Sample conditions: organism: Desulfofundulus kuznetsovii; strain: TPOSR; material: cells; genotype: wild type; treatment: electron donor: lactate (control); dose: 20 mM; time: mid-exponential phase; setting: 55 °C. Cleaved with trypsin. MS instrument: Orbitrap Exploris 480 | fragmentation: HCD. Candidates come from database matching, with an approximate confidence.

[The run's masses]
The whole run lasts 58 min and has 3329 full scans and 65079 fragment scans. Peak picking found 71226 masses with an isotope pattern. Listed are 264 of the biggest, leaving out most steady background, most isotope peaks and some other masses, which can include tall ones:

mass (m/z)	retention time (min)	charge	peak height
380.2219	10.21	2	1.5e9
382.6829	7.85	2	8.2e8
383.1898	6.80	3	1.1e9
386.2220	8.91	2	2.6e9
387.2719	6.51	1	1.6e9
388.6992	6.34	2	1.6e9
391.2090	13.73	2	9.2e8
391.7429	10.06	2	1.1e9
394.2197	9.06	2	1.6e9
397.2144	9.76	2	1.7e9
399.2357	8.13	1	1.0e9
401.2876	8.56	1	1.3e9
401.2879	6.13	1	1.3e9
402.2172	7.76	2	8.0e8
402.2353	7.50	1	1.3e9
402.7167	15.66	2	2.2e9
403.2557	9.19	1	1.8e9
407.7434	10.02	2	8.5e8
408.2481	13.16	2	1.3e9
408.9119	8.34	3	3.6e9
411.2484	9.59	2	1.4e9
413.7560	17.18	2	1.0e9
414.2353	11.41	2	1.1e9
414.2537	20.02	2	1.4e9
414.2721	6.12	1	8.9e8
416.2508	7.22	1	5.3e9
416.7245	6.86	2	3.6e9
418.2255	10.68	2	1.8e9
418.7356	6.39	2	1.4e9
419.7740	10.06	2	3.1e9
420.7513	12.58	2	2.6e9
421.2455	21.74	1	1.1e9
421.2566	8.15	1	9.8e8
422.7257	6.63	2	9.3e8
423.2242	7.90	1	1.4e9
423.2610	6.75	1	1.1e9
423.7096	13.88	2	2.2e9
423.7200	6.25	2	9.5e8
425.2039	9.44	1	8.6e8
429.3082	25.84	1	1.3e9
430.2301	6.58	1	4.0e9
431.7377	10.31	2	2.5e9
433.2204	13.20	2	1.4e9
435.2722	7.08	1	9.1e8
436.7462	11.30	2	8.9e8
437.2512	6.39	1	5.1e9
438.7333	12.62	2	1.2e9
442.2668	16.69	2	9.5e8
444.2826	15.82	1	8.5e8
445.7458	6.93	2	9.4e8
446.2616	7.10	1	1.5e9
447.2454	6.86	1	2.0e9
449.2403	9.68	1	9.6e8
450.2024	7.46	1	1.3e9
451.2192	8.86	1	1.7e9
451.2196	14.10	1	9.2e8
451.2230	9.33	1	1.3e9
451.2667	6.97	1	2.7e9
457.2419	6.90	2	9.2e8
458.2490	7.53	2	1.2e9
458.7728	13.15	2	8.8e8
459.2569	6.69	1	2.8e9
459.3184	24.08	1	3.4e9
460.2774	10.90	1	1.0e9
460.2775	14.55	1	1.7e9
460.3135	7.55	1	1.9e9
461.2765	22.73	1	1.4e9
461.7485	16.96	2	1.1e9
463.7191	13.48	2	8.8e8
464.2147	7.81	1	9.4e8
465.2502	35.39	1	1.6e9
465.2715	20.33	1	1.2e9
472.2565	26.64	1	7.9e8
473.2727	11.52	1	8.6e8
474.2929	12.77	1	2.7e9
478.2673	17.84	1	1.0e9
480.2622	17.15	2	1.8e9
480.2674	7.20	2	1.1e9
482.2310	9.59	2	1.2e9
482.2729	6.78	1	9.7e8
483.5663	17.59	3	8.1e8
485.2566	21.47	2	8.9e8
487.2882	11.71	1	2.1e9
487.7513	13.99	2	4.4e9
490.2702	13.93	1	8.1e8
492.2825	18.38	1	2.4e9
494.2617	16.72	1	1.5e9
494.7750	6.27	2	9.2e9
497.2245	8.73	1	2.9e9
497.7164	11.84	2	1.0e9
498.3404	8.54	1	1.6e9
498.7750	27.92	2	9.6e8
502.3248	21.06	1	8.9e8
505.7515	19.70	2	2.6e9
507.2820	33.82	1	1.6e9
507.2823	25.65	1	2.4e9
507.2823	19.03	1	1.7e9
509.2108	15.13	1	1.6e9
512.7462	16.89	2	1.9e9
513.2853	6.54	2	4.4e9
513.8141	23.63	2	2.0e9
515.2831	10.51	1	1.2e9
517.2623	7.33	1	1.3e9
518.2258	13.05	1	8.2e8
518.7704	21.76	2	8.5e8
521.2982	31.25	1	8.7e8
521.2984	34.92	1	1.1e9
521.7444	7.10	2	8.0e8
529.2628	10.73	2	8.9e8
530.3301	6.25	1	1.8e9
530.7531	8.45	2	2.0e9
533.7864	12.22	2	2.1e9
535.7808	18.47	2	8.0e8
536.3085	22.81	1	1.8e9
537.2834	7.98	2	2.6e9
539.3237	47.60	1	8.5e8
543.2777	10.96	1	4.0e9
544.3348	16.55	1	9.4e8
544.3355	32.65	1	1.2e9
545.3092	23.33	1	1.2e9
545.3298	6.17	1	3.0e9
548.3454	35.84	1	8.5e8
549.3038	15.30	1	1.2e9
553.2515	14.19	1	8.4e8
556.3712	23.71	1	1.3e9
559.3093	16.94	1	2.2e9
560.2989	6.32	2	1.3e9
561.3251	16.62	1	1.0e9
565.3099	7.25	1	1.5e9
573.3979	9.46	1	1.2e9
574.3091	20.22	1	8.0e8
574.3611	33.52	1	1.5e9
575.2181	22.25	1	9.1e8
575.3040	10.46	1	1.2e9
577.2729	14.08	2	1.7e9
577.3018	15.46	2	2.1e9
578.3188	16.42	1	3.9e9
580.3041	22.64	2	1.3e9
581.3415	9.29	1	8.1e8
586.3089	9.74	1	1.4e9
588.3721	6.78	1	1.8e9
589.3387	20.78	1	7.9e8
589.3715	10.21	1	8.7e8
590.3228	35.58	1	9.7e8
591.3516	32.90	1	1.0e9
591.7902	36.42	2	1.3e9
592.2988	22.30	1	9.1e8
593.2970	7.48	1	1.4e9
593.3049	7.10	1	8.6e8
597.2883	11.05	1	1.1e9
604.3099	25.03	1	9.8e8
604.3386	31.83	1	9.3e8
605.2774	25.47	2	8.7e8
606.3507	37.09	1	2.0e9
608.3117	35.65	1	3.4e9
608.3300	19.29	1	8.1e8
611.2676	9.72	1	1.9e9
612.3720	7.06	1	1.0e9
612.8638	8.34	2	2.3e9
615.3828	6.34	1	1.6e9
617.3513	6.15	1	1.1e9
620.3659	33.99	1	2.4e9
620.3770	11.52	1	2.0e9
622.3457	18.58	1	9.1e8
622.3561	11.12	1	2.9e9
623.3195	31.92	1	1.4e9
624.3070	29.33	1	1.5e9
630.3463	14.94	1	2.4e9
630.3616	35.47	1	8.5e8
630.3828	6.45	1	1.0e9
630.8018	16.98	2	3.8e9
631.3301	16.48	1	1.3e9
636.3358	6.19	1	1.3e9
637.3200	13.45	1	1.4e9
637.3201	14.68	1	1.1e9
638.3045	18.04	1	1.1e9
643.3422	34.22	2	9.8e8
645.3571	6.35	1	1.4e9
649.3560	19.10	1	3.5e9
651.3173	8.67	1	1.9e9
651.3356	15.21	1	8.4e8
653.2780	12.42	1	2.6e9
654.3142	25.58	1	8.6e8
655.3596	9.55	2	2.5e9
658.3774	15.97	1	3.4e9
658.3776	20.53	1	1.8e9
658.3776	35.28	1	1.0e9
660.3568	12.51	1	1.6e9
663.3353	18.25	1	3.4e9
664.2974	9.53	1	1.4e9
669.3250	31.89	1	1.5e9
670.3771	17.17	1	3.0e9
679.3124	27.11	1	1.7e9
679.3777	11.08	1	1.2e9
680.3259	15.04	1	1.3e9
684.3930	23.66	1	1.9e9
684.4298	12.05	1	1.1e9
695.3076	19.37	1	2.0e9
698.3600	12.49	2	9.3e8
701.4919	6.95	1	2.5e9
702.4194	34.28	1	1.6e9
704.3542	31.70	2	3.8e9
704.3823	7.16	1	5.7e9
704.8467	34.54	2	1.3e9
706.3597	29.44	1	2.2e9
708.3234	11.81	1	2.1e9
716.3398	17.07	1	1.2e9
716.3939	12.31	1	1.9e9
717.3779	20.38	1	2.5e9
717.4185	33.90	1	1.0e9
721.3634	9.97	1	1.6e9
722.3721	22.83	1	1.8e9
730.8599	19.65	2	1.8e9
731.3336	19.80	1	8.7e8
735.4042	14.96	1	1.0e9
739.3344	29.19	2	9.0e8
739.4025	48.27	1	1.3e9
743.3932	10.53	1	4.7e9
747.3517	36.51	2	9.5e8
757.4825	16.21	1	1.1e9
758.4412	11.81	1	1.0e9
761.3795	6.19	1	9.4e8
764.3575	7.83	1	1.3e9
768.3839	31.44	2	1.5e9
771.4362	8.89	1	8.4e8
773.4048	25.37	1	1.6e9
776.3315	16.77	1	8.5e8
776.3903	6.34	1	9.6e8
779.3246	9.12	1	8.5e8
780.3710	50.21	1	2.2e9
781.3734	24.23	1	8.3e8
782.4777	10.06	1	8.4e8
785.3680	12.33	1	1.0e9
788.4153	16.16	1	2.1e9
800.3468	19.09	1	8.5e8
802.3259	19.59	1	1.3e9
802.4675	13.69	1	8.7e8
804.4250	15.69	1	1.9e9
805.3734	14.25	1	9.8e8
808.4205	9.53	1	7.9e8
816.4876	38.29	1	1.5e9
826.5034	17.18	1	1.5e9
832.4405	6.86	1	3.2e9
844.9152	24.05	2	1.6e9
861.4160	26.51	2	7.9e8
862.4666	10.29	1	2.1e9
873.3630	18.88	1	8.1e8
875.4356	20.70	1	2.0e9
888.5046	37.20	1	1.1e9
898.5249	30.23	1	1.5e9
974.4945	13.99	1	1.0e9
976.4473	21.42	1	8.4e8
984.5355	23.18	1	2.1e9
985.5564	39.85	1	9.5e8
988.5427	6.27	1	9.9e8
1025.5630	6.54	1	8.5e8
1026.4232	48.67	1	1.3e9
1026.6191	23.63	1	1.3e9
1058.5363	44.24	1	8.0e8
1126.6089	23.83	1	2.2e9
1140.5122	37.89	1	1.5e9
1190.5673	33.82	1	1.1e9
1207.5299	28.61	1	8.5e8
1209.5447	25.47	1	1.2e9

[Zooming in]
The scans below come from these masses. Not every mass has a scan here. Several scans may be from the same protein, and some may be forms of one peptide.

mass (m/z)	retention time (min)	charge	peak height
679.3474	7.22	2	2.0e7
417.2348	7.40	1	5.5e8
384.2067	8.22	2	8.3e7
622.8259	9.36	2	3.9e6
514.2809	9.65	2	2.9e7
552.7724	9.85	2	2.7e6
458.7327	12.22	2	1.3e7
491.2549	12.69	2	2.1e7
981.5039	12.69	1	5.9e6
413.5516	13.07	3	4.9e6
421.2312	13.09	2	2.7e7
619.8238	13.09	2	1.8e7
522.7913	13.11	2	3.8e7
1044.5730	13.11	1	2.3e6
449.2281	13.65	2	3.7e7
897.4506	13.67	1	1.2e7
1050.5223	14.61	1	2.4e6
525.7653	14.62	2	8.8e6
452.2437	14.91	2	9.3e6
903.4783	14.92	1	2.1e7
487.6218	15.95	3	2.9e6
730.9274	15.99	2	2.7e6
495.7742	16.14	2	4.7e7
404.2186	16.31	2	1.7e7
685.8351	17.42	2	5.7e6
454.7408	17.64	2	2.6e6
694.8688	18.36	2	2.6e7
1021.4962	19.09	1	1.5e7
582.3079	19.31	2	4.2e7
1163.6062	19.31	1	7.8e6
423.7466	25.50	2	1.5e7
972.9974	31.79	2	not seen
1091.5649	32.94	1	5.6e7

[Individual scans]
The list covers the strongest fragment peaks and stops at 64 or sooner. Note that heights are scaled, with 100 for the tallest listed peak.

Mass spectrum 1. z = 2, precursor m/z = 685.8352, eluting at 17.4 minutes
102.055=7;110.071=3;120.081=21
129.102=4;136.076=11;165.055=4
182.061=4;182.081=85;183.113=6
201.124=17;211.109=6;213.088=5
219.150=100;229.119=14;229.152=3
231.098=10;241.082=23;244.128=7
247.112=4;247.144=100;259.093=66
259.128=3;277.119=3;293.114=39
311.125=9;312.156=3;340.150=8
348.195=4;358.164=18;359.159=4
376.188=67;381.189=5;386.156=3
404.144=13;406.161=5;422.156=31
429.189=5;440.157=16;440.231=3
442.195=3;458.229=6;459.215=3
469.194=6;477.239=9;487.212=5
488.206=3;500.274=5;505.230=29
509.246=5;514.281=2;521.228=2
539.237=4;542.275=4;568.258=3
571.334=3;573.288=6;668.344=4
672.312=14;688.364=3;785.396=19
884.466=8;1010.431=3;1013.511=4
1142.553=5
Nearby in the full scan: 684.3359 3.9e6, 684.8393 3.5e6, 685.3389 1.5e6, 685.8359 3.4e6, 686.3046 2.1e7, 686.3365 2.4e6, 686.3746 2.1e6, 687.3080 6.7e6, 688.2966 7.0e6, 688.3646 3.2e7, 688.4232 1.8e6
Ions assigned:
| m/z | ion |
|---|---|
| 244.128 | y2 +PQ |
| 381.189 | y3 +H |
| 509.246 | y4 +Q |
| 672.312 | y5 +Y |
| 785.396 | y6 +L |
| 884.466 | y7 +V |
| 1013.511 | y8 +E |
| 1142.553 | y9 +E |
| 229.119 | b2 +EV |
| 358.164 | b3 +E |
| 211.109 | b2-H2O |
| 340.150 | b3-H2O |
| 469.194 | b4-H2O |
| 568.258 | b5-H2O |
| 102.055 | a1 |
| 201.124 | a2 |
| 110.071 | Imm-H |
| 136.076 | Imm-Y |
Possible identities:
1) EVEEVLYQHPQ - high, 99%

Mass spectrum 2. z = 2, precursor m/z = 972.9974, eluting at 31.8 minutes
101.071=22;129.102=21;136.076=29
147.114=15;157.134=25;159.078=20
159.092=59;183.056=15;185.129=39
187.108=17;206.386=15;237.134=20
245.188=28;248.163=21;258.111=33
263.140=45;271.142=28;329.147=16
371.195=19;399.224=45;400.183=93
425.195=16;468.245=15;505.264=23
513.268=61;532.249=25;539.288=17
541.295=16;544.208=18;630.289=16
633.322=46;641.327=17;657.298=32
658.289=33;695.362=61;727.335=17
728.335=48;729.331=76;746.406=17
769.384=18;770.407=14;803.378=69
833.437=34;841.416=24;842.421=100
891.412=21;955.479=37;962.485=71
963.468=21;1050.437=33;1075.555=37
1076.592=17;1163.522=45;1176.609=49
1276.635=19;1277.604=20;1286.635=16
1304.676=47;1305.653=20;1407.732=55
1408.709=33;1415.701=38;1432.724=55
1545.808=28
Ions assigned:
| m/z | ion |
|---|---|
| 147.114 | y1 +K |
| 248.163 | y2 +T |
| 505.264 | y4 +QE |
| 633.322 | y5 +Q |
| 746.406 | y6 +I |
| 833.437 | y7 +S |
| 962.485 | y8 +E |
| 1075.555 | y9 +I |
| 1176.609 | y10 +T |
| 1304.676 | y11 +Q |
| 1432.724 | y12 +Q |
| 1545.808 | y13 +I |
| 271.142 | b3 +AAQ |
| 400.183 | b4 +E |
| 513.268 | b5 +I |
| 641.327 | b6 +Q |
| 769.384 | b7 +Q |
| 129.102 | y1-H2O |
| 1415.701 | y12-NH3 |
| 329.147 | AQE internal |
| 371.195 | QEI internal |
| 101.071 | Imm-Q |
Possible identities:
1) AAQEIQQTIESIQQETK - high, 99%

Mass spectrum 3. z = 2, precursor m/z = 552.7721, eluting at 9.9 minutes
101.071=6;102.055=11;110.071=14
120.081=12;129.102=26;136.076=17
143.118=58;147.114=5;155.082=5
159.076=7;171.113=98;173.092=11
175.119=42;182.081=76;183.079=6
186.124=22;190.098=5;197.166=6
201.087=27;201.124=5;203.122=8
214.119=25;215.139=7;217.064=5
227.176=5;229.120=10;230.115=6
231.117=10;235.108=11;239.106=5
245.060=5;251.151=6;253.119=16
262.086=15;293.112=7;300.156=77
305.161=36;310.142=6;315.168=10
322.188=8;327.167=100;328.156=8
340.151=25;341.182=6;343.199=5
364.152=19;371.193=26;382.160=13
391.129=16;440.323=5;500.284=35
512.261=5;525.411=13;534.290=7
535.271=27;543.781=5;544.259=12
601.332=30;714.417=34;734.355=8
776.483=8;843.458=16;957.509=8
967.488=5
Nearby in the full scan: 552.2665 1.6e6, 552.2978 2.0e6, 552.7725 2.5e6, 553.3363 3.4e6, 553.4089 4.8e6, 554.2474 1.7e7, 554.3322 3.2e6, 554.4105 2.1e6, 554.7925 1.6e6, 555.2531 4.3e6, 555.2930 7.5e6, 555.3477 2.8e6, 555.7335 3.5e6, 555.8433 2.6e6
Ions assigned:
| m/z | ion |
|---|---|
| 175.119 | y1 +R |
| 500.284 | y4 +PVE |
| 601.332 | y5 +T |
| 714.417 | y6 +L |
| 843.458 | y7 +E |
| 957.509 | y8 +N |
| 262.086 | b2 +M[Oxidation]N |
| 391.129 | b3 +E |
| 245.060 | b2-NH3 |
| 544.259 | p-NH3^2 |
| 102.055 | Imm-E |
Possible identities:
1) M[Oxidation]NELTPVER - high, 99%

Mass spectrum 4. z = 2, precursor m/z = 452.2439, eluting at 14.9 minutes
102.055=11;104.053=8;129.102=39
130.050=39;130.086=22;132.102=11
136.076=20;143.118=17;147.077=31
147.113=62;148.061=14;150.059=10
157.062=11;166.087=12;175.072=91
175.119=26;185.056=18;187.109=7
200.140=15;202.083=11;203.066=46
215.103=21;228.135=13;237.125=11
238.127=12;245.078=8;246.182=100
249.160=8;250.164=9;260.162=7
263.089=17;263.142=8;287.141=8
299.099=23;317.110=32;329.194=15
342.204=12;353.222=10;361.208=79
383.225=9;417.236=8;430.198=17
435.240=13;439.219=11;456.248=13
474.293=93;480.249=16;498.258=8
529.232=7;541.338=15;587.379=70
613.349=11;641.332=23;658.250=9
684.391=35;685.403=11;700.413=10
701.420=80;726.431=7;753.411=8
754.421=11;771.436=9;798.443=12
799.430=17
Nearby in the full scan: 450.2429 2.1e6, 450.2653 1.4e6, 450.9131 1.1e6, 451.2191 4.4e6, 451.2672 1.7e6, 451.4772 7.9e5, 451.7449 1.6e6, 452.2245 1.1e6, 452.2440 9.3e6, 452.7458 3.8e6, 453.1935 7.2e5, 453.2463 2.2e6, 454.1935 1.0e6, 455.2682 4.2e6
Ions assigned:
| m/z | ion |
|---|---|
| 147.113 | y1 +K |
| 246.182 | y2 +V |
| 361.208 | y3 +D |
| 474.293 | y4 +I |
| 587.379 | y5 +L |
| 701.420 | y6 +N |
| 203.066 | b2 +DS |
| 317.110 | b3 +N |
| 430.198 | b4 +L |
| 129.102 | y1-H2O |
| 130.086 | y1-NH3 |
| 684.391 | y6-NH3 |
| 185.056 | b2-H2O |
| 299.099 | b3-H2O |
| 175.072 | a2 |
| 187.109 | DV-CO internal |
| 200.140 | NL-CO internal |
| 202.083 | SN internal |
| 215.103 | DV internal |
| 228.135 | NL internal |
| 342.204 | LID internal |
| 456.248 | NLID internal |
Possible identities:
1) DSNLIDVK - fairly high, 95%

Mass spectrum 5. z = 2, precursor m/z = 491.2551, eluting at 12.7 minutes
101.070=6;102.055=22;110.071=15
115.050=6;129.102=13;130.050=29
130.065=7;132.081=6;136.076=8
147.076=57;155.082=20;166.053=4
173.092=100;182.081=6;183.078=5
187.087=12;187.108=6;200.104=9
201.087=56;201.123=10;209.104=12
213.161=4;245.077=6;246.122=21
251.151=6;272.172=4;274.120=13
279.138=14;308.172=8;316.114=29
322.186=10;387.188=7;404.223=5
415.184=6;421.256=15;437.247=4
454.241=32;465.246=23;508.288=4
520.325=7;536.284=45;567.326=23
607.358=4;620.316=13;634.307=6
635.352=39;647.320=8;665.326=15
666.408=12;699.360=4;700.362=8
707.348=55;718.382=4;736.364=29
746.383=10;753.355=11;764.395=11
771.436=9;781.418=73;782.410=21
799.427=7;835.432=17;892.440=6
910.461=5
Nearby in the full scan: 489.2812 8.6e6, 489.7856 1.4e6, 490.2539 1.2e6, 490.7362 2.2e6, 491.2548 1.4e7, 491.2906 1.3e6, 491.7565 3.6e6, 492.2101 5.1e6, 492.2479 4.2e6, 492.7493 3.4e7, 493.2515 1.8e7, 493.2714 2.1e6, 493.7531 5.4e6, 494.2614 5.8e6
Ions assigned:
| m/z | ion |
|---|---|
| 147.076 | y1 +Q |
| 454.241 | y4 +HAV |
| 567.326 | y5 +I |
| 781.418 | y7 +DV |
| 910.461 | y8 +E |
| 201.087 | b2 +AE |
| 316.114 | b3 +D |
| 415.184 | b4 +V |
| 665.326 | b6 +IH |
| 736.364 | b7 +A |
| 835.432 | b8 +V |
| 130.050 | y1-NH3 |
| 764.395 | y7-NH3 |
| 183.078 | b2-H2O |
| 647.320 | b6-H2O |
| 173.092 | a2 |
| 387.188 | a4 |
| 209.104 | HA internal |
| 213.161 | VI internal |
| 245.077 | ED internal |
| 251.151 | IH internal |
| 308.172 | HAV internal |
| 322.186 | IHA internal |
| 421.256 | VIHA internal |
| 465.246 | DVIH internal |
| 101.070 | Imm-Q |
| 102.055 | Imm-E |
| 110.071 | Imm-H |
Possible identities:
1) AEDVIHAVQ - high, 99%

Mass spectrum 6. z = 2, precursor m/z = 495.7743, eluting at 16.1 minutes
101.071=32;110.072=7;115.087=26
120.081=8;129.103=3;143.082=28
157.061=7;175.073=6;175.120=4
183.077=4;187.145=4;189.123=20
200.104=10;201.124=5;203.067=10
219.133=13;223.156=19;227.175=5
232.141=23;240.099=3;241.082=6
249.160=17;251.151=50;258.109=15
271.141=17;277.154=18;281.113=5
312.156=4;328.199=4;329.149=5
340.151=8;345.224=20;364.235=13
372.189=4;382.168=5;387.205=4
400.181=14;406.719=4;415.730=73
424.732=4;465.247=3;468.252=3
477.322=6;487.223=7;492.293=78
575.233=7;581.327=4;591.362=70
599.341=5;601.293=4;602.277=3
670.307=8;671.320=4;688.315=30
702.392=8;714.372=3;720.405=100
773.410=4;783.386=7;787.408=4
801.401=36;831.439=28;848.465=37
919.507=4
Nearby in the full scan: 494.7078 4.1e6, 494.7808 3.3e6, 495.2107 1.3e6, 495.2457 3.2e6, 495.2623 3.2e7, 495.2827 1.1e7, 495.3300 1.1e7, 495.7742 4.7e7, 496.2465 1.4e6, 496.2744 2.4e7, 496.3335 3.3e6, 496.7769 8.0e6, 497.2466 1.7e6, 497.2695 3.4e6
Ions assigned:
| m/z | ion |
|---|---|
| 175.120 | y1 +R |
| 232.141 | y2 +G |
| 345.224 | y3 +L |
| 492.293 | y4 +F |
| 591.362 | y5 +V |
| 720.405 | y6 +E |
| 848.465 | y7 +Q |
| 424.732 | y7^2 |
| 919.507 | y8 +A |
| 143.082 | b2 +AA |
| 271.141 | b3 +Q |
| 400.181 | b4 +E |
| 328.199 | y3-NH3 |
| 702.392 | y6-H2O |
| 831.439 | y7-NH3 |
| 415.730 | y7-H2O^2 |
| 382.168 | b4-H2O |
| 115.087 | a2 |
| 372.189 | a4 |
| 200.104 | AQ internal |
| 240.099 | QE-H2O internal |
| 258.109 | QE internal |
| 329.149 | AQE internal |
| 101.071 | Imm-Q |
| 120.081 | Imm-F |
Possible identities:
1) AAQEVFLGR - high, 99%

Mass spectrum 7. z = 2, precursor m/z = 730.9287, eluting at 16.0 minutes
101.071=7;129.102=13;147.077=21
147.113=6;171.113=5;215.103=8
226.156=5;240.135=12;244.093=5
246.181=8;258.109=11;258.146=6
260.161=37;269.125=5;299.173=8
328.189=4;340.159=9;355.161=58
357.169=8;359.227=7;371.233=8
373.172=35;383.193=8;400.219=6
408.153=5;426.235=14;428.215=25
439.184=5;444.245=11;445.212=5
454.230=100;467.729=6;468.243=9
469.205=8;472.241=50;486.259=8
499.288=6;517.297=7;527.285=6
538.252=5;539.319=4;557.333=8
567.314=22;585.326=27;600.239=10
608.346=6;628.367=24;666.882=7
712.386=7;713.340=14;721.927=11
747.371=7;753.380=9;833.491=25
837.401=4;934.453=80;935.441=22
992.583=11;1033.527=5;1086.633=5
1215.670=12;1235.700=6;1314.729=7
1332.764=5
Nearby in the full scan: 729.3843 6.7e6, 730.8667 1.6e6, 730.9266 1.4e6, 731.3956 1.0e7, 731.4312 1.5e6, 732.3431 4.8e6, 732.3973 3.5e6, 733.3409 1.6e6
Ions assigned:
| m/z | ion |
|---|---|
| 147.113 | y1 +K |
| 246.181 | y2 +V |
| 628.367 | y6 |
| 371.233 | y7^2 +I |
| 992.583 | y10 +GPP |
| 1235.700 | y13 +GSV |
| 1332.764 | y14 +P |
| 666.882 | y14^2 |
| 226.156 | b2 +KP |
| 833.491 | b9 |
| 1086.633 | b12 +PGV |
| 1215.670 | b13 +E |
| 608.346 | b13^2 |
| 1314.729 | b14 +V |
| 129.102 | y1-H2O |
| 721.927 | p-H2O^2 |
Possible identities:
1) KPGSVGPPIPGVEVK - high, 99%

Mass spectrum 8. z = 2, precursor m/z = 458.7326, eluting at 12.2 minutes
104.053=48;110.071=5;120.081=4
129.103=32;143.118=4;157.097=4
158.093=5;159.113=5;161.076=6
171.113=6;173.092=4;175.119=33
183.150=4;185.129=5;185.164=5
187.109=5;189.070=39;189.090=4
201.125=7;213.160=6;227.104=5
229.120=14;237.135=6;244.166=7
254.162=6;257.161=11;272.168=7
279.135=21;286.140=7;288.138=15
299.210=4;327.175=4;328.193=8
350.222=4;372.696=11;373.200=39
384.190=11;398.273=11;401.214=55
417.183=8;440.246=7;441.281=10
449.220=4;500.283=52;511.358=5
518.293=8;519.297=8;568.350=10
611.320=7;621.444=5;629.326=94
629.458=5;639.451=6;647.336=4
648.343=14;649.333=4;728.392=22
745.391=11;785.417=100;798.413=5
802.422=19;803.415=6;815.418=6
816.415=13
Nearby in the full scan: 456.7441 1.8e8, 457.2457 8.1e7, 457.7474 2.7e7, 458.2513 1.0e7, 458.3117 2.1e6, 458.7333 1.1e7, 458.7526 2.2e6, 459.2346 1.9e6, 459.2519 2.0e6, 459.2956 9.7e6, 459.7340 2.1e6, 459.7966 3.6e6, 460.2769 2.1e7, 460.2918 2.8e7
Ions assigned:
| m/z | ion |
|---|---|
| 175.119 | y1 +R |
| 401.214 | y3 +PE |
| 500.283 | y4 +V |
| 629.326 | y5 +E |
| 728.392 | y6 +V |
| 785.417 | y7 +G |
| 189.070 | b2 +MG |
| 288.138 | b3 +V |
| 417.183 | b4 +E |
| 158.093 | y1-NH3 |
| 384.190 | y3-NH3 |
| 611.320 | y5-H2O |
| 161.076 | a2 |
| 129.103 | GV-CO internal |
| 157.097 | GV internal |
| 201.125 | VE-CO internal |
| 227.104 | PE internal |
| 229.120 | VE internal |
| 286.140 | GVE internal |
| 104.053 | Imm-M |
Possible identities:
1) MGVEVPER - high, 99%

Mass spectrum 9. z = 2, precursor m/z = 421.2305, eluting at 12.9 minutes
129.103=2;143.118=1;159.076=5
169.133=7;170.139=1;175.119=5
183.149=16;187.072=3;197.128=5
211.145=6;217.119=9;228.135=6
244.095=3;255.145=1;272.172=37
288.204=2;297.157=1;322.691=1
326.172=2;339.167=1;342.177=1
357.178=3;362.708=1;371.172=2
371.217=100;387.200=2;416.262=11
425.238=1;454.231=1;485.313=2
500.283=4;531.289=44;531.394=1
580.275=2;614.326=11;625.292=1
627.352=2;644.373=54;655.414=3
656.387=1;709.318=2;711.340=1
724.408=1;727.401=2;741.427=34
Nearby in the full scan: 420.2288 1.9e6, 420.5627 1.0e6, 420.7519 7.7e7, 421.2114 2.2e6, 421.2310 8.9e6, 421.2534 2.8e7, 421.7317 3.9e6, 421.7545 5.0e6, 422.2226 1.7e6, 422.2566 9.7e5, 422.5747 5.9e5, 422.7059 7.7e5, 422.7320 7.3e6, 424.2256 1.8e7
Ions assigned:
| m/z | ion |
|---|---|
| 175.119 | y1 +R |
| 272.172 | y2 +P |
| 387.200 | y3 +D |
| 500.283 | y4 +I |
| 614.326 | y5 +N |
| 228.135 | b3 +GGL |
| 342.177 | b4 +N |
| 255.145 | y2-NH3 |
Possible identities:
1) GGLNIDPR - high, 99%

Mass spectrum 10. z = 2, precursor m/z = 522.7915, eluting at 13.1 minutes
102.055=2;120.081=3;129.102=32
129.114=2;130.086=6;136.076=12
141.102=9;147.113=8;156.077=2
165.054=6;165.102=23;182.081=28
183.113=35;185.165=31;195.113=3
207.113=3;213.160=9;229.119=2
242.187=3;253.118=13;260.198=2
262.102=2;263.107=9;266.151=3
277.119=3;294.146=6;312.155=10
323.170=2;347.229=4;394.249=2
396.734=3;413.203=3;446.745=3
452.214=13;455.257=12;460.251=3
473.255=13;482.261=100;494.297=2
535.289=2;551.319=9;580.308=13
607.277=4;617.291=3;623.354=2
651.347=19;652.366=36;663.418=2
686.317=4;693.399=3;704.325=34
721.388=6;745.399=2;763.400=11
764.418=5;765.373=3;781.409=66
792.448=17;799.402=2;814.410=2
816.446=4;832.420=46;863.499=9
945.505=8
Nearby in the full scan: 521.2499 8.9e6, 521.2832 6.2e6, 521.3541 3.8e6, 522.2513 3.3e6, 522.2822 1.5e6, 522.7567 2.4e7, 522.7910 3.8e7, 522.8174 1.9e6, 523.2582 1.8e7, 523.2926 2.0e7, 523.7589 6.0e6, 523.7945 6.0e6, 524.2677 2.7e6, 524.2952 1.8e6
Ions assigned:
| m/z | ion |
|---|---|
| 182.081 | y1 +Y |
| 253.118 | y2 +A |
| 607.277 | y6 |
| 704.325 | y7 +P |
| 832.420 | y8 +K |
| 945.505 | y9 +I |
| 473.255 | y9^2 |
| 213.160 | b2 +VI |
| 663.418 | b7 |
| 396.734 | b8^2 +E |
| 863.499 | b9 +A |
| 686.317 | y7-H2O |
| 814.410 | y8-H2O |
| 185.165 | a2 |
| 266.151 | PPA internal |
| 323.170 | PPAG internal |
| 452.214 | PPAGE internal |
| 102.055 | Imm-E |
| 136.076 | Imm-Y |
Possible identities:
1) VIKPPAGEAY - high, 99%

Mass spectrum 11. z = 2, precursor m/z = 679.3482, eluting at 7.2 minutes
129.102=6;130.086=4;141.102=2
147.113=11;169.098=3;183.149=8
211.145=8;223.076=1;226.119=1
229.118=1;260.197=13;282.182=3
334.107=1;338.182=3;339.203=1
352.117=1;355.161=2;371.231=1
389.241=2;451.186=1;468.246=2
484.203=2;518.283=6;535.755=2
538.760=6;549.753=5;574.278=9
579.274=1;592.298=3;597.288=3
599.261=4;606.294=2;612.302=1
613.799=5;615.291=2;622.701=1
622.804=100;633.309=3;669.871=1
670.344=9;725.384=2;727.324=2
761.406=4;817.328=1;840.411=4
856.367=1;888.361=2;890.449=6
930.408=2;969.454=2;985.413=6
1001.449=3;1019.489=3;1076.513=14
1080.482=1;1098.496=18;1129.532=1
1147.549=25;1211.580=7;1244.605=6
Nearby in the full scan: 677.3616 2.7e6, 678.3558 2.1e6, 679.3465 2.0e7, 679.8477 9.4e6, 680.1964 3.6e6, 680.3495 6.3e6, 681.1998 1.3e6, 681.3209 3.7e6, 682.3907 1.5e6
Ions assigned:
| m/z | ion |
|---|---|
| 147.113 | y1 +K |
| 260.197 | y2 +I |
| 389.241 | y3 +E |
| 518.283 | y4 +E |
| 633.309 | y5 +D |
| 761.406 | y6 +K |
| 890.449 | y7 +E |
| 1019.489 | y8 +E |
| 1076.513 | y9 +G |
| 538.760 | y9^2 |
| 1147.549 | y10 +A |
| 574.278 | y10^2 |
| 1244.605 | y11 +P |
| 622.804 | y11^2 |
| 211.145 | b2 +LP |
| 282.182 | b3 +A |
| 339.203 | b4 +G |
| 468.246 | b5 +E |
| 597.288 | b6 +E |
| 725.384 | b7 +K |
| 840.411 | b8 +D |
| 969.454 | b9 +E |
| 1098.496 | b10 +E |
| 549.753 | b10^2 |
| 1211.580 | b11 +I |
| 606.294 | b11^2 |
| 129.102 | y1-H2O |
| 130.086 | y1-NH3 |
| 371.231 | y3-H2O |
| 1129.532 | y10-H2O |
| 613.799 | y11-H2O^2 |
| 579.274 | b6-H2O |
| 1080.482 | b10-H2O |
| 183.149 | a2 |
| 670.344 | p-H2O^2 |
| 141.102 | PA-CO internal |
| 169.098 | PA internal |
| 226.119 | PAG internal |
| 355.161 | PAGE internal |
| 484.203 | PAGEE internal |
| 612.302 | PAGEEK internal |
Possible identities:
1) LPAGEEKDEEIK - high, 99%

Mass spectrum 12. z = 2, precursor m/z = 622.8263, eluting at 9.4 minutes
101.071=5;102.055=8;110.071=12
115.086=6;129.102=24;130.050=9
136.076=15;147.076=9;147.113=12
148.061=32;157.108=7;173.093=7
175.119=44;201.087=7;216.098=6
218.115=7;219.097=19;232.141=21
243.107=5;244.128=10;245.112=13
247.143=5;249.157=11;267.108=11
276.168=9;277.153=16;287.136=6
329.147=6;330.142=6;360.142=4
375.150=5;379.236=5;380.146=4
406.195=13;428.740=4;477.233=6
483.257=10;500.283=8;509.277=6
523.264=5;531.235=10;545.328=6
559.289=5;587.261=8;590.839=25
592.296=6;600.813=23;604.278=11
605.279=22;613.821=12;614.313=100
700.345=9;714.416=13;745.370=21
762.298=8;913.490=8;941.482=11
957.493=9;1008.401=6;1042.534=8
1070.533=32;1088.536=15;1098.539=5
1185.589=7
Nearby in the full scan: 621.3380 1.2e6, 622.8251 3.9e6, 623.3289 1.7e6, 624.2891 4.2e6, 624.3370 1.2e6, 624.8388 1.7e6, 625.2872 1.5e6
Compared with scan 3, this peptide measures about 140.11 Da heavier. The peaks in common include scan 3's y1, y4, y6 and y8. Moved by the same mass: that scan's b3 to 531.235 (b4 here).
Ions assigned:
| m/z | ion |
|---|---|
| 175.119 | y1 +R |
| 500.283 | y4 +PVE |
| 714.416 | y6 +LT |
| 957.493 | y8 +NE |
| 1088.536 | y9 +M |
| 531.235 | b4 |
| 745.370 | b6 +LT |
| 941.482 | b8 +PV |
| 1070.533 | b9 +E |
| 157.108 | y1-H2O |
| 287.136 | y2-NH3 |
| 483.257 | y4-NH3 |
| 913.490 | a8 |
| 1042.534 | a9 |
| 613.821 | p-H2O^2 |
| 614.313 | p-NH3^2 |
| 102.055 | Imm-E |
Possible identities:
1) RMNELTPVER - high, 99%

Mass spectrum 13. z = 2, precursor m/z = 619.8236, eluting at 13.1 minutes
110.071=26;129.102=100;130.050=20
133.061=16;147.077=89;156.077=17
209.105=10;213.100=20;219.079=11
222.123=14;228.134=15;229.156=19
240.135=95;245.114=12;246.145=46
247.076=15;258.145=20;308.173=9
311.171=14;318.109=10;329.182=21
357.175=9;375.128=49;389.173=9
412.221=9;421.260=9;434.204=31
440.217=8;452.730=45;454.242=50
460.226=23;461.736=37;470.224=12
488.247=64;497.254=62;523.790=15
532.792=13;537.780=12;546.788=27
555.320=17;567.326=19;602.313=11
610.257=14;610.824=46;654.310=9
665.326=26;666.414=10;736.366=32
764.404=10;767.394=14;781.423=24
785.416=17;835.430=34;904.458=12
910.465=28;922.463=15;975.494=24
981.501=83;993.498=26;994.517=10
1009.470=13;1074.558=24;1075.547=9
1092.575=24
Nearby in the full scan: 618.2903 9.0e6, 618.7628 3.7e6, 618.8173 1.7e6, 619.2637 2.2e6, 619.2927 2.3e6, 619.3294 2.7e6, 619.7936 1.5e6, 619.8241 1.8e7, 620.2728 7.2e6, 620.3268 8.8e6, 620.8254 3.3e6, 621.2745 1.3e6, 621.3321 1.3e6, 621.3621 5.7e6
Relative to scan 5, this peptide measures about 257.14 Da heavier. Shared peaks include scan 5's y1, y4, y5, y7 and y8. Moved by the same mass: that scan's b6 to 922.463 (b8 here), b7 to 993.498 (b9 here), b8 to 1092.575 (b10 here).
Ions assigned:
| m/z | ion |
|---|---|
| 147.077 | y1 +Q |
| 246.145 | y2 +V |
| 454.242 | y4 +HA |
| 567.326 | y5 +I |
| 781.423 | y7 +DV |
| 910.465 | y8 +E |
| 981.501 | y9 +A |
| 258.145 | b2 +EK |
| 329.182 | b3 +A |
| 922.463 | b8 |
| 461.736 | b8^2 |
| 993.498 | b9 +A |
| 497.254 | b9^2 |
| 1092.575 | b10 +V |
| 546.788 | b10^2 |
| 130.050 | y1-NH3 |
| 228.134 | y2-H2O |
| 240.135 | b2-H2O |
| 311.171 | b3-H2O |
| 440.217 | b4-H2O |
| 654.310 | b6-H2O |
| 767.394 | b7-H2O |
| 904.458 | b8-H2O |
| 452.730 | b8-H2O^2 |
| 975.494 | b9-H2O |
| 488.247 | b9-H2O^2 |
| 1074.558 | b10-H2O |
| 1075.547 | b10-NH3 |
| 537.780 | b10-H2O^2 |
| 610.824 | p-H2O^2 |
| 209.105 | HA internal |
| 308.173 | HAV internal |
| 421.260 | VIHA internal |
| 110.071 | Imm-H |
Possible identities:
1) EKAEDVIHAVQ - high, 99%

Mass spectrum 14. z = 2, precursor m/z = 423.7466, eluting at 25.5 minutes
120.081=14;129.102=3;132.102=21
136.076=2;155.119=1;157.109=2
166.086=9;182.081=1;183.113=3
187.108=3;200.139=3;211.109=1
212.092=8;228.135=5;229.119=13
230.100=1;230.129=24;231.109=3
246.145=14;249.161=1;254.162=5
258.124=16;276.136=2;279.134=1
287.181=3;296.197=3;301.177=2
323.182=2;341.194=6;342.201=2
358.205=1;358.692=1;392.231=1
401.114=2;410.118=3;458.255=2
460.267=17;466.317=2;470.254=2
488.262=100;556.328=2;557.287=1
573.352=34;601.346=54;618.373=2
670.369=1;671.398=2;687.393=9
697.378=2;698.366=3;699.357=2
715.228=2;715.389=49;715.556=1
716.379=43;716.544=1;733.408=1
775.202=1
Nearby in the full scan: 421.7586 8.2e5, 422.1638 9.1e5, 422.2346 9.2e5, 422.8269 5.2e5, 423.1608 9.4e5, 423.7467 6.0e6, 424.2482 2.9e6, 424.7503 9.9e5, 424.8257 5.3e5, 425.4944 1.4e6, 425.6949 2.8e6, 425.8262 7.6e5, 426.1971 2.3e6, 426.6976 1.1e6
Ions assigned:
| m/z | ion |
|---|---|
| 132.102 | y1 +L |
| 246.145 | y2 +N |
| 254.162 | b2 +RP |
| 341.194 | b3 +S |
| 488.262 | b4 +F |
| 601.346 | b5 +I |
| 301.177 | b5^2 |
| 715.389 | b6 +N |
| 228.135 | y2-H2O |
| 229.119 | y2-NH3 |
| 342.201 | y3-NH3 |
| 323.182 | b3-H2O |
| 470.254 | b4-H2O |
| 697.378 | b6-H2O |
| 698.366 | b6-NH3 |
| 460.267 | a4 |
| 573.352 | a5 |
| 687.393 | a6 |
| 120.081 | Imm-F |
Possible identities:
1) RPSFINL - high, 98%

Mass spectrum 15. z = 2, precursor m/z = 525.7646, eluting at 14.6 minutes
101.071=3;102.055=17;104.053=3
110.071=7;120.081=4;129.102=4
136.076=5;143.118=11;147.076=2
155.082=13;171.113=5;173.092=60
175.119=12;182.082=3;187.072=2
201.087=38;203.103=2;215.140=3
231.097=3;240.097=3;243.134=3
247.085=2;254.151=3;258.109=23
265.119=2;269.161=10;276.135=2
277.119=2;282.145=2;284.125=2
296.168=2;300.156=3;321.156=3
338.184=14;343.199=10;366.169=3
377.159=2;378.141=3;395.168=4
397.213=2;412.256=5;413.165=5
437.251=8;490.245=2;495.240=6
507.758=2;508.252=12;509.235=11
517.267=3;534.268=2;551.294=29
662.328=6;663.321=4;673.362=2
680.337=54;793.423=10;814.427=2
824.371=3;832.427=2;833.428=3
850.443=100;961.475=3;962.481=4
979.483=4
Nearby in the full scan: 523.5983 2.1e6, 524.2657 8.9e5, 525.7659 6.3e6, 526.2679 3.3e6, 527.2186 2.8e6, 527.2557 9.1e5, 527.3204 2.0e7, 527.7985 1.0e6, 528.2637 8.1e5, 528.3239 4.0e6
Ions assigned:
| m/z | ion |
|---|---|
| 175.119 | y1 +R |
| 338.184 | y2 +Y |
| 437.251 | y3 +V |
| 551.294 | y4 +N |
| 680.337 | y5 +E |
| 793.423 | y6 +L |
| 397.213 | y6^2 |
| 850.443 | y7 +G |
| 979.483 | y8 +E |
| 490.245 | y8^2 |
| 201.087 | b2 +AE |
| 258.109 | b3 +G |
| 321.156 | y2-NH3 |
| 534.268 | y4-NH3 |
| 662.328 | y5-H2O |
| 832.427 | y7-H2O |
| 961.475 | y8-H2O |
| 240.097 | b3-H2O |
| 173.092 | a2 |
| 143.118 | GL-CO internal |
| 171.113 | GL internal |
| 187.072 | EG internal |
| 215.140 | LE-CO internal |
| 243.134 | LE internal |
| 282.145 | EGL-H2O internal |
| 300.156 | EGL internal |
| 102.055 | Imm-E |
| 136.076 | Imm-Y |
Possible identities:
1) AEGLENVYR - high, 99%

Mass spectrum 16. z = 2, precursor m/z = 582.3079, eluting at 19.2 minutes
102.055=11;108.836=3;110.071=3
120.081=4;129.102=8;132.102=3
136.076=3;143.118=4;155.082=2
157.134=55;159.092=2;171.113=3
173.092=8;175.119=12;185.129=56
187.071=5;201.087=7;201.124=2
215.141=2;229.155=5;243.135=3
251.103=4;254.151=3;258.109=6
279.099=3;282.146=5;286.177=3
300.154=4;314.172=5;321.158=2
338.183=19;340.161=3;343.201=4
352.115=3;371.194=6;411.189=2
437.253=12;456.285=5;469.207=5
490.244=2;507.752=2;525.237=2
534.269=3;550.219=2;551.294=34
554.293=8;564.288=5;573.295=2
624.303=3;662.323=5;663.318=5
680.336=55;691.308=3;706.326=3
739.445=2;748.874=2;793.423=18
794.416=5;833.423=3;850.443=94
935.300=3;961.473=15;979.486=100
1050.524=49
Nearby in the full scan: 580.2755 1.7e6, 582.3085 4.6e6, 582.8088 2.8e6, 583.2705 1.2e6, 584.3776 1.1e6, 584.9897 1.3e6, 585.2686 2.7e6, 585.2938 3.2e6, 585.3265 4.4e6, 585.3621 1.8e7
Against scan 15, the neutral mass is about 113.09 Da heavier. Recurring here: that scan's y2, y3, y4, y5, y6, y7, y8 and y8^2. Moved by the same mass: that scan's b2 to 314.172 (b3 here), b3 to 371.194 (b4 here).
Ions assigned:
| m/z | ion |
|---|---|
| 175.119 | y1 +R |
| 338.183 | y2 +Y |
| 437.253 | y3 +V |
| 551.294 | y4 +N |
| 680.336 | y5 +E |
| 793.423 | y6 +L |
| 850.443 | y7 +G |
| 979.486 | y8 +E |
| 490.244 | y8^2 |
| 1050.524 | y9 +A |
| 185.129 | b2 +LA |
| 314.172 | b3 +E |
| 371.194 | b4 +G |
| 321.158 | y2-NH3 |
| 534.269 | y4-NH3 |
| 662.323 | y5-H2O |
| 663.318 | y5-NH3 |
| 833.423 | y7-NH3 |
| 961.473 | y8-H2O |
| 157.134 | a2 |
| 286.177 | a3 |
| 143.118 | GL-CO internal |
| 171.113 | GL internal |
| 173.092 | AE-CO internal |
| 187.071 | EG internal |
| 201.087 | AE internal |
| 215.141 | LE-CO internal |
| 243.135 | LE internal |
| 258.109 | AEG internal |
| 282.146 | EGL-H2O internal |
| 300.154 | EGL internal |
| 102.055 | Imm-E |
| 136.076 | Imm-Y |
Possible identities:
1) LAEGLENVYR - high, 99%

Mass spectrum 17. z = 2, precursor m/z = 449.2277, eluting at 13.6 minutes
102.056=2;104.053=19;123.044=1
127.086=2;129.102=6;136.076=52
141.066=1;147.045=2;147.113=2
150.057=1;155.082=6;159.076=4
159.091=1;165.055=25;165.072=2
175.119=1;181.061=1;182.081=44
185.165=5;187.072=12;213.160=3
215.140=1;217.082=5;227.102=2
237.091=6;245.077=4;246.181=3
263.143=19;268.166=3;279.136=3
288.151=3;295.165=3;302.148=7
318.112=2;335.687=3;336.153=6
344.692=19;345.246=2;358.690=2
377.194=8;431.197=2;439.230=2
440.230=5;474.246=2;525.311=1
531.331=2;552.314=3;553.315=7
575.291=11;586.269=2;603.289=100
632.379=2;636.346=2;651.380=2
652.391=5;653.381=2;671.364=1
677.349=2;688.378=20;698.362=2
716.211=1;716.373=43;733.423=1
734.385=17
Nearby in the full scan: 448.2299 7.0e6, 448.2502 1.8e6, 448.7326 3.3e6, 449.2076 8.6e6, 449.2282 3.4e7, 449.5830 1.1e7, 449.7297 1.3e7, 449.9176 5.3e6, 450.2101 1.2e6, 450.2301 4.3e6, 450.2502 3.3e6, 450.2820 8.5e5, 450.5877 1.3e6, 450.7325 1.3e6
Ions assigned:
| m/z | ion |
|---|---|
| 182.081 | y1 +Y |
| 295.165 | y2 +I |
| 734.385 | y6 |
| 377.194 | b3 +YGR |
| 474.246 | b4 +P |
| 603.289 | b5 +E |
| 302.148 | b5^2 |
| 716.373 | b6 +I |
| 358.690 | b6^2 |
| 698.362 | b6-H2O |
| 575.291 | a5 |
| 688.378 | a6 |
| 227.102 | PE internal |
| 102.056 | Imm-E |
| 136.076 | Imm-Y |
Possible identities:
1) YGRPEIY - high, 99%

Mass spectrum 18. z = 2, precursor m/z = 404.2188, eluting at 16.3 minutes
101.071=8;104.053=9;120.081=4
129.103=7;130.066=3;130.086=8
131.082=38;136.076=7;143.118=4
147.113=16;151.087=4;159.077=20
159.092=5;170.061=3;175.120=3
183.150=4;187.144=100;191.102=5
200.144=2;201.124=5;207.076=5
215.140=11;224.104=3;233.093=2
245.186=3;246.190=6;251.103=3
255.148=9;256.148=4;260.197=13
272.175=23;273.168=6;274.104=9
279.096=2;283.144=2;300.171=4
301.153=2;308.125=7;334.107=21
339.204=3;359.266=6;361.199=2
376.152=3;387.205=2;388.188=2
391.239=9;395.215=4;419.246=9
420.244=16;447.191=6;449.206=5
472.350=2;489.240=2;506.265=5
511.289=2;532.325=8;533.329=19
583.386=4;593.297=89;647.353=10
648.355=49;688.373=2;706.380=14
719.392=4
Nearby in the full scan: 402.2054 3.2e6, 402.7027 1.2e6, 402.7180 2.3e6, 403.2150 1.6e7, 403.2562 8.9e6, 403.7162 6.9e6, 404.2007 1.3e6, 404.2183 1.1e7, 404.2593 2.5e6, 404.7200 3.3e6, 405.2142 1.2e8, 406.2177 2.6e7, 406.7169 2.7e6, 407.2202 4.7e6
Ions assigned:
| m/z | ion |
|---|---|
| 147.113 | y1 +K |
| 260.197 | y2 +I |
| 391.239 | y3 +M |
| 506.265 | y4 +D |
| 593.297 | y5 +S |
| 706.380 | y6 +L |
| 215.140 | b2 +TL |
| 129.103 | y1-H2O |
| 130.086 | y1-NH3 |
| 489.240 | y4-NH3 |
| 688.373 | y6-H2O |
| 187.144 | a2 |
| 395.215 | p-H2O^2 |
| 201.124 | LS internal |
| 334.107 | SDM internal |
| 447.191 | LSDM internal |
| 104.053 | Imm-M |
Possible identities:
1) TLSDMIK - fairly high, 95%

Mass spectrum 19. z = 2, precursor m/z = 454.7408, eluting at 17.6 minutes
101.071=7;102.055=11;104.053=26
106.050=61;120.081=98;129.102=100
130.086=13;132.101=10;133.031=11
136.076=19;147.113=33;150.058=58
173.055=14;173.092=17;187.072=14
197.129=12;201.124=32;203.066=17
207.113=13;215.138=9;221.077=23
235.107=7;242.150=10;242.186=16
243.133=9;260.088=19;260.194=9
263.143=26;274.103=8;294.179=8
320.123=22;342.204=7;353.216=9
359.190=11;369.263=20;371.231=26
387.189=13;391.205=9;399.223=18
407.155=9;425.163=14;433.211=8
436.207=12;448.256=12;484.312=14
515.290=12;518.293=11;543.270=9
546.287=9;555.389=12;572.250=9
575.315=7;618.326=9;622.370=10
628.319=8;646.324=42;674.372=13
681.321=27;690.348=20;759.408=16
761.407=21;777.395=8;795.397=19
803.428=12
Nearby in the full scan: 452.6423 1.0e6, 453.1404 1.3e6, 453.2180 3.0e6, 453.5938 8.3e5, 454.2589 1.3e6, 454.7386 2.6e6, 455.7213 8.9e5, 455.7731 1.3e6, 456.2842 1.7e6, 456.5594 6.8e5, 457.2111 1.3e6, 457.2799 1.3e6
Ions assigned:
| m/z | ion |
|---|---|
| 106.050 | y1 +S |
| 221.077 | y2 +D |
| 425.163 | y4 +FG |
| 242.186 | b2 +LK |
| 371.231 | b3 +E |
| 484.312 | b4 +I |
| 803.428 | b7 +FGD |
| 203.066 | y2-H2O |
| 260.088 | y3-H2O |
| 407.155 | y4-H2O |
| 353.216 | b3-H2O |
| 320.123 | FGD internal |
| 433.211 | IFGD internal |
| 518.293 | KEIF internal |
| 102.055 | Imm-E |
| 120.081 | Imm-F |
Possible identities:
1) LKEIFGDS - high, 99%

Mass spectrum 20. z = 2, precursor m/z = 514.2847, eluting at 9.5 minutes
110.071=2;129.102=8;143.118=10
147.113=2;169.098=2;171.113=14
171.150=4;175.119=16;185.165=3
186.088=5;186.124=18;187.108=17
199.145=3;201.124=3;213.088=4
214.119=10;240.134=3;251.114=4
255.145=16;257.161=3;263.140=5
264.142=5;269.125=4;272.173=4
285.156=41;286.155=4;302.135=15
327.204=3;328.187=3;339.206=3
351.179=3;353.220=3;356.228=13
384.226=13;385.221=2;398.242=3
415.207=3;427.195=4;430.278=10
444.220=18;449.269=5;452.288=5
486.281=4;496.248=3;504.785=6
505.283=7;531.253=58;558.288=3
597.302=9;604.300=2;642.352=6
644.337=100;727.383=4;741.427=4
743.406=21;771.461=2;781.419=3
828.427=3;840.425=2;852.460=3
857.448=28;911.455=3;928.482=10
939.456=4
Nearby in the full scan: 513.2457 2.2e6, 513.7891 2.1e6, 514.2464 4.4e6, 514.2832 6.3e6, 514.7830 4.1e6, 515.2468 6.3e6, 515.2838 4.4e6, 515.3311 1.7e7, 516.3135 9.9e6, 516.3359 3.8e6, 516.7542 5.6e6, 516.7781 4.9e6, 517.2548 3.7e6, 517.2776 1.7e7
Ions assigned:
| m/z | ion |
|---|---|
| 175.119 | y1 +R |
| 444.220 | y4 +PGD |
| 531.253 | y5 +S |
| 644.337 | y6 +I |
| 743.406 | y7 +V |
| 857.448 | y8 +N |
| 928.482 | y9 +A |
| 171.113 | b2 +VA |
| 285.156 | b3 +N |
| 384.226 | b4 +V |
| 427.195 | y4-NH3 |
| 840.425 | y8-NH3 |
| 911.455 | y9-NH3 |
| 143.118 | a2 |
| 257.161 | a3 |
| 356.228 | a4 |
| 186.088 | AN internal |
| 186.124 | NV-CO internal |
| 201.124 | IS internal |
| 214.119 | NV internal |
| 327.204 | NVI internal |
| 398.242 | ANVI internal |
Possible identities:
1) VANVISPGDR - fairly high, 90%

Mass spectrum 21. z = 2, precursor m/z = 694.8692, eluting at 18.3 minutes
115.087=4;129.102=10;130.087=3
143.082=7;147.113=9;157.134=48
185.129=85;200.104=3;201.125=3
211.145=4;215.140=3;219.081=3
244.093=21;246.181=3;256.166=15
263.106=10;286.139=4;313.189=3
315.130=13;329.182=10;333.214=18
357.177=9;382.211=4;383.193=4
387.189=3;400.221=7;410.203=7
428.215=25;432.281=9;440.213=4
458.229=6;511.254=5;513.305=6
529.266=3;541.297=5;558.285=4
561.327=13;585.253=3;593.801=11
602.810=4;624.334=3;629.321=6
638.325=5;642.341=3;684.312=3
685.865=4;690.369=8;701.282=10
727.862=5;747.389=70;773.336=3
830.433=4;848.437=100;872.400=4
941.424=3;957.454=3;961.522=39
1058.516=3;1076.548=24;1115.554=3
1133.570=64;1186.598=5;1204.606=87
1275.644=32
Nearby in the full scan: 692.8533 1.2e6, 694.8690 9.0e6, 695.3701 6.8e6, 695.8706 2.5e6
Ions assigned:
| m/z | ion |
|---|---|
| 147.113 | y1 +K |
| 246.181 | y2 +V |
| 333.214 | y3 +S |
| 432.281 | y4 +V |
| 561.327 | y5 +E |
| 690.369 | y6 +E |
| 747.389 | y7 +G |
| 848.437 | y8 +T |
| 961.522 | y9 +L |
| 1076.548 | y10 +D |
| 1133.570 | y11 +G |
| 1204.606 | y12 +A |
| 602.810 | y12^2 |
| 1275.644 | y13 +A |
| 638.325 | y13^2 |
| 185.129 | b2 +IA |
| 256.166 | b3 +A |
| 313.189 | b4 +G |
| 428.215 | b5 +D |
| 541.297 | b6 +L |
| 642.341 | b7 +T |
| 957.454 | b10 +GEE |
| 129.102 | y1-H2O |
| 130.087 | y1-NH3 |
| 830.433 | y8-H2O |
| 1115.554 | y11-H2O |
| 558.285 | y11-H2O^2 |
| 1186.598 | y12-H2O |
| 593.801 | y12-H2O^2 |
| 629.321 | y13-H2O^2 |
| 410.203 | b5-H2O |
| 624.334 | b7-H2O |
| 157.134 | a2 |
| 400.221 | a5 |
| 513.305 | a6 |
| 685.865 | p-H2O^2 |
| 115.087 | AA-CO internal |
| 143.082 | AA internal |
| 200.104 | AAG internal |
| 215.140 | LT internal |
| 244.093 | AGD internal |
| 286.139 | GDL internal |
| 315.130 | AAGD internal |
| 357.177 | AGDL internal |
| 387.189 | GDLT internal |
Possible identities:
1) IAAGDLTGEEVSVK - high, 99%

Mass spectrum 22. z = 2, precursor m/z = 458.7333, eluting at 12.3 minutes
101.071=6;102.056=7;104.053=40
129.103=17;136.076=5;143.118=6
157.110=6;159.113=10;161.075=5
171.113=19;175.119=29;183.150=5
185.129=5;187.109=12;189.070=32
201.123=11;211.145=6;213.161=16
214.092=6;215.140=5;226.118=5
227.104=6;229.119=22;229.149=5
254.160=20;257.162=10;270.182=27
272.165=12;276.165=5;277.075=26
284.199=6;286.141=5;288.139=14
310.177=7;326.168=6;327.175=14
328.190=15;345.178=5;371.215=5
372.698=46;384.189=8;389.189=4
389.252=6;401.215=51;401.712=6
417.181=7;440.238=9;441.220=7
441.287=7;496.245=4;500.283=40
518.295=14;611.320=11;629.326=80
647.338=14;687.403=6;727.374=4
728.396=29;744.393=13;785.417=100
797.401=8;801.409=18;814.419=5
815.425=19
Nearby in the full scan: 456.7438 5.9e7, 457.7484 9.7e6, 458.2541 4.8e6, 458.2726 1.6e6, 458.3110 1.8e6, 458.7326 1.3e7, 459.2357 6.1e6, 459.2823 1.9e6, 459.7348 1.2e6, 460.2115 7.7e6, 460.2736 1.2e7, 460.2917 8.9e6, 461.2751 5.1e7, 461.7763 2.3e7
The same precursor as scan 8 and at about the same time. The peaks in common include scan 8's b3, b4, y1, y3, y4, y5, y6 and y7.
Ions assigned:
| m/z | ion |
|---|---|
| 175.119 | y1 +R |
| 401.215 | y3 +PE |
| 500.283 | y4 +V |
| 629.326 | y5 +E |
| 728.396 | y6 +V |
| 785.417 | y7 +G |
| 189.070 | b2 +MG |
| 288.139 | b3 +V |
| 417.181 | b4 +E |
| 157.110 | y1-H2O |
| 384.189 | y3-NH3 |
| 611.320 | y5-H2O |
| 161.075 | a2 |
| 389.189 | a4 |
| 201.123 | VE-CO internal |
| 227.104 | PE internal |
| 229.119 | VE internal |
| 286.141 | GVE internal |
| 310.177 | VEV-H2O internal |
| 328.190 | VEV internal |
| 102.056 | Imm-E |
| 104.053 | Imm-M |
Possible identities:
1) MGVEVPER - high, 99%

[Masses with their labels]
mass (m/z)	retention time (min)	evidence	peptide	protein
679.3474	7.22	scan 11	LPAGEEKDEEIK	Endonuclease, Uma2 family (Restriction endonuclease fold) (A0A1M4XG42)
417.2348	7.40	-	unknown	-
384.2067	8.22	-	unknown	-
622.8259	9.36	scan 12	RMNELTPVER	mcsB
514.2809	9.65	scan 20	VANVISPGDR	Aspartate aminotransferase (A0A1M6LFM0)
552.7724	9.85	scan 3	M[Oxidation]NELTPVER	mcsB
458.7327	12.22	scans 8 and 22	MGVEVPER	nuoD
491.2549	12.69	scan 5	AEDVIHAVQ	mcsB
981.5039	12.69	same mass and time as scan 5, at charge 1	AEDVIHAVQ	mcsB
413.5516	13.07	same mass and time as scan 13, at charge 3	EKAEDVIHAVQ	mcsB
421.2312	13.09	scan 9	GGLNIDPR	Long-chain acyl-CoA synthetase (A0A1M6CA25)
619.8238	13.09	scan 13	EKAEDVIHAVQ	mcsB
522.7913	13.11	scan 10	VIKPPAGEAY	nuoD
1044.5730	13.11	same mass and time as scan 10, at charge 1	VIKPPAGEAY	nuoD
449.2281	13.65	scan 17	YGRPEIY	Endonuclease, Uma2 family (Restriction endonuclease fold) (A0A1M4XG42)
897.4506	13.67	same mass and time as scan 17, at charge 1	YGRPEIY	Endonuclease, Uma2 family (Restriction endonuclease fold) (A0A1M4XG42)
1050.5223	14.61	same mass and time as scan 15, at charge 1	AEGLENVYR	Aspartate aminotransferase (A0A1M6LFM0)
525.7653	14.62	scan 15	AEGLENVYR	Aspartate aminotransferase (A0A1M6LFM0)
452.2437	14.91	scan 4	DSNLIDVK	Uncharacterized protein involved in exopolysaccharide biosynthesis (A0A1M6LQ02)
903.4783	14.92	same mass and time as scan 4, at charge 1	DSNLIDVK	Uncharacterized protein involved in exopolysaccharide biosynthesis (A0A1M6LQ02)
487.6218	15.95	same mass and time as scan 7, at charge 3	KPGSVGPPIPGVEVK	Long-chain acyl-CoA synthetase (A0A1M6CA25)
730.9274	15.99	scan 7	KPGSVGPPIPGVEVK	Long-chain acyl-CoA synthetase (A0A1M6CA25)
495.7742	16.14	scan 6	AAQEVFLGR	Aspartate aminotransferase (A0A1M6LFM0)
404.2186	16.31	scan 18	TLSDMIK	Uncharacterized protein involved in exopolysaccharide biosynthesis (A0A1M6LQ02)
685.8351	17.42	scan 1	EVEEVLYQHPQ	Long-chain acyl-CoA synthetase (A0A1M6CA25)
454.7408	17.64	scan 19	LKEIFGDS	Endonuclease, Uma2 family (Restriction endonuclease fold) (A0A1M4XG42)
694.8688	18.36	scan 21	IAAGDLTGEEVSVK	Methyl-accepting chemotaxis protein (A0A1M6J6X3)
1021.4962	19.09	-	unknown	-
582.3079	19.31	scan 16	LAEGLENVYR	Aspartate aminotransferase (A0A1M6LFM0)
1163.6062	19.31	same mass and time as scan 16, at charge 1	LAEGLENVYR	Aspartate aminotransferase (A0A1M6LFM0)
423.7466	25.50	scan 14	RPSFINL	nuoD
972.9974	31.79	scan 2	AAQEIQQTIESIQQETK	Methyl-accepting chemotaxis protein (A0A1M6J6X3)
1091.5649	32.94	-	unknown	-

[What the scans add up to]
- Scans 1, 7 and 9: 3 peptides of Long-chain acyl-CoA synthetase (SAMN02745219_00613, A0A1M6CA25, Desulfofundulus thermosubterraneus). These scans cover residues 326-340 and 411-429 of its 514 residues.
- Scans 2 and 21: 2 peptides of Methyl-accepting chemotaxis protein (SAMN02745219_02531, A0A1M6J6X3, Desulfofundulus thermosubterraneus). These scans cover residues 34-47 and 223-239 of its 334 residues.
- Scans 3, 5, 12 and 13: 4 peptides of Protein-arginine kinase (mcsB, A0A1M4ZV71, Desulfofundulus australicus). These scans cover residues 48-58 and 77-86 of its 357 residues.
- Scans 4 and 18: 2 peptides of Uncharacterized protein involved in exopolysaccharide biosynthesis (SAMN02745219_03211, A0A1M6LQ02, Desulfofundulus thermosubterraneus). These scans cover residues 131-137 and 143-150 of its 453 residues.
- Scans 6, 15, 16 and 20: 4 peptides of Aspartate aminotransferase (SAMN02745219_03141, A0A1M6LFM0, Desulfofundulus thermosubterraneus). These scans cover residues 71-80, 256-265 and 373-381 of its 383 residues.
- Scans 8, 10, 14 and 22: 3 peptides of NADH-quinone oxidoreductase subunit D (nuoD, A0A1M6KVT4, Desulfofundulus thermosubterraneus). These scans cover residues 85-92, 289-298 and 327-333 of its 364 residues.
- Scans 11, 17 and 19: 3 peptides of Endonuclease, Uma2 family (Restriction endonuclease fold) (SAMN02745218_01088, A0A1M4XG42, Desulfofundulus australicus). These scans cover residues 75-86, 163-169 and 187-194 of its 194 residues.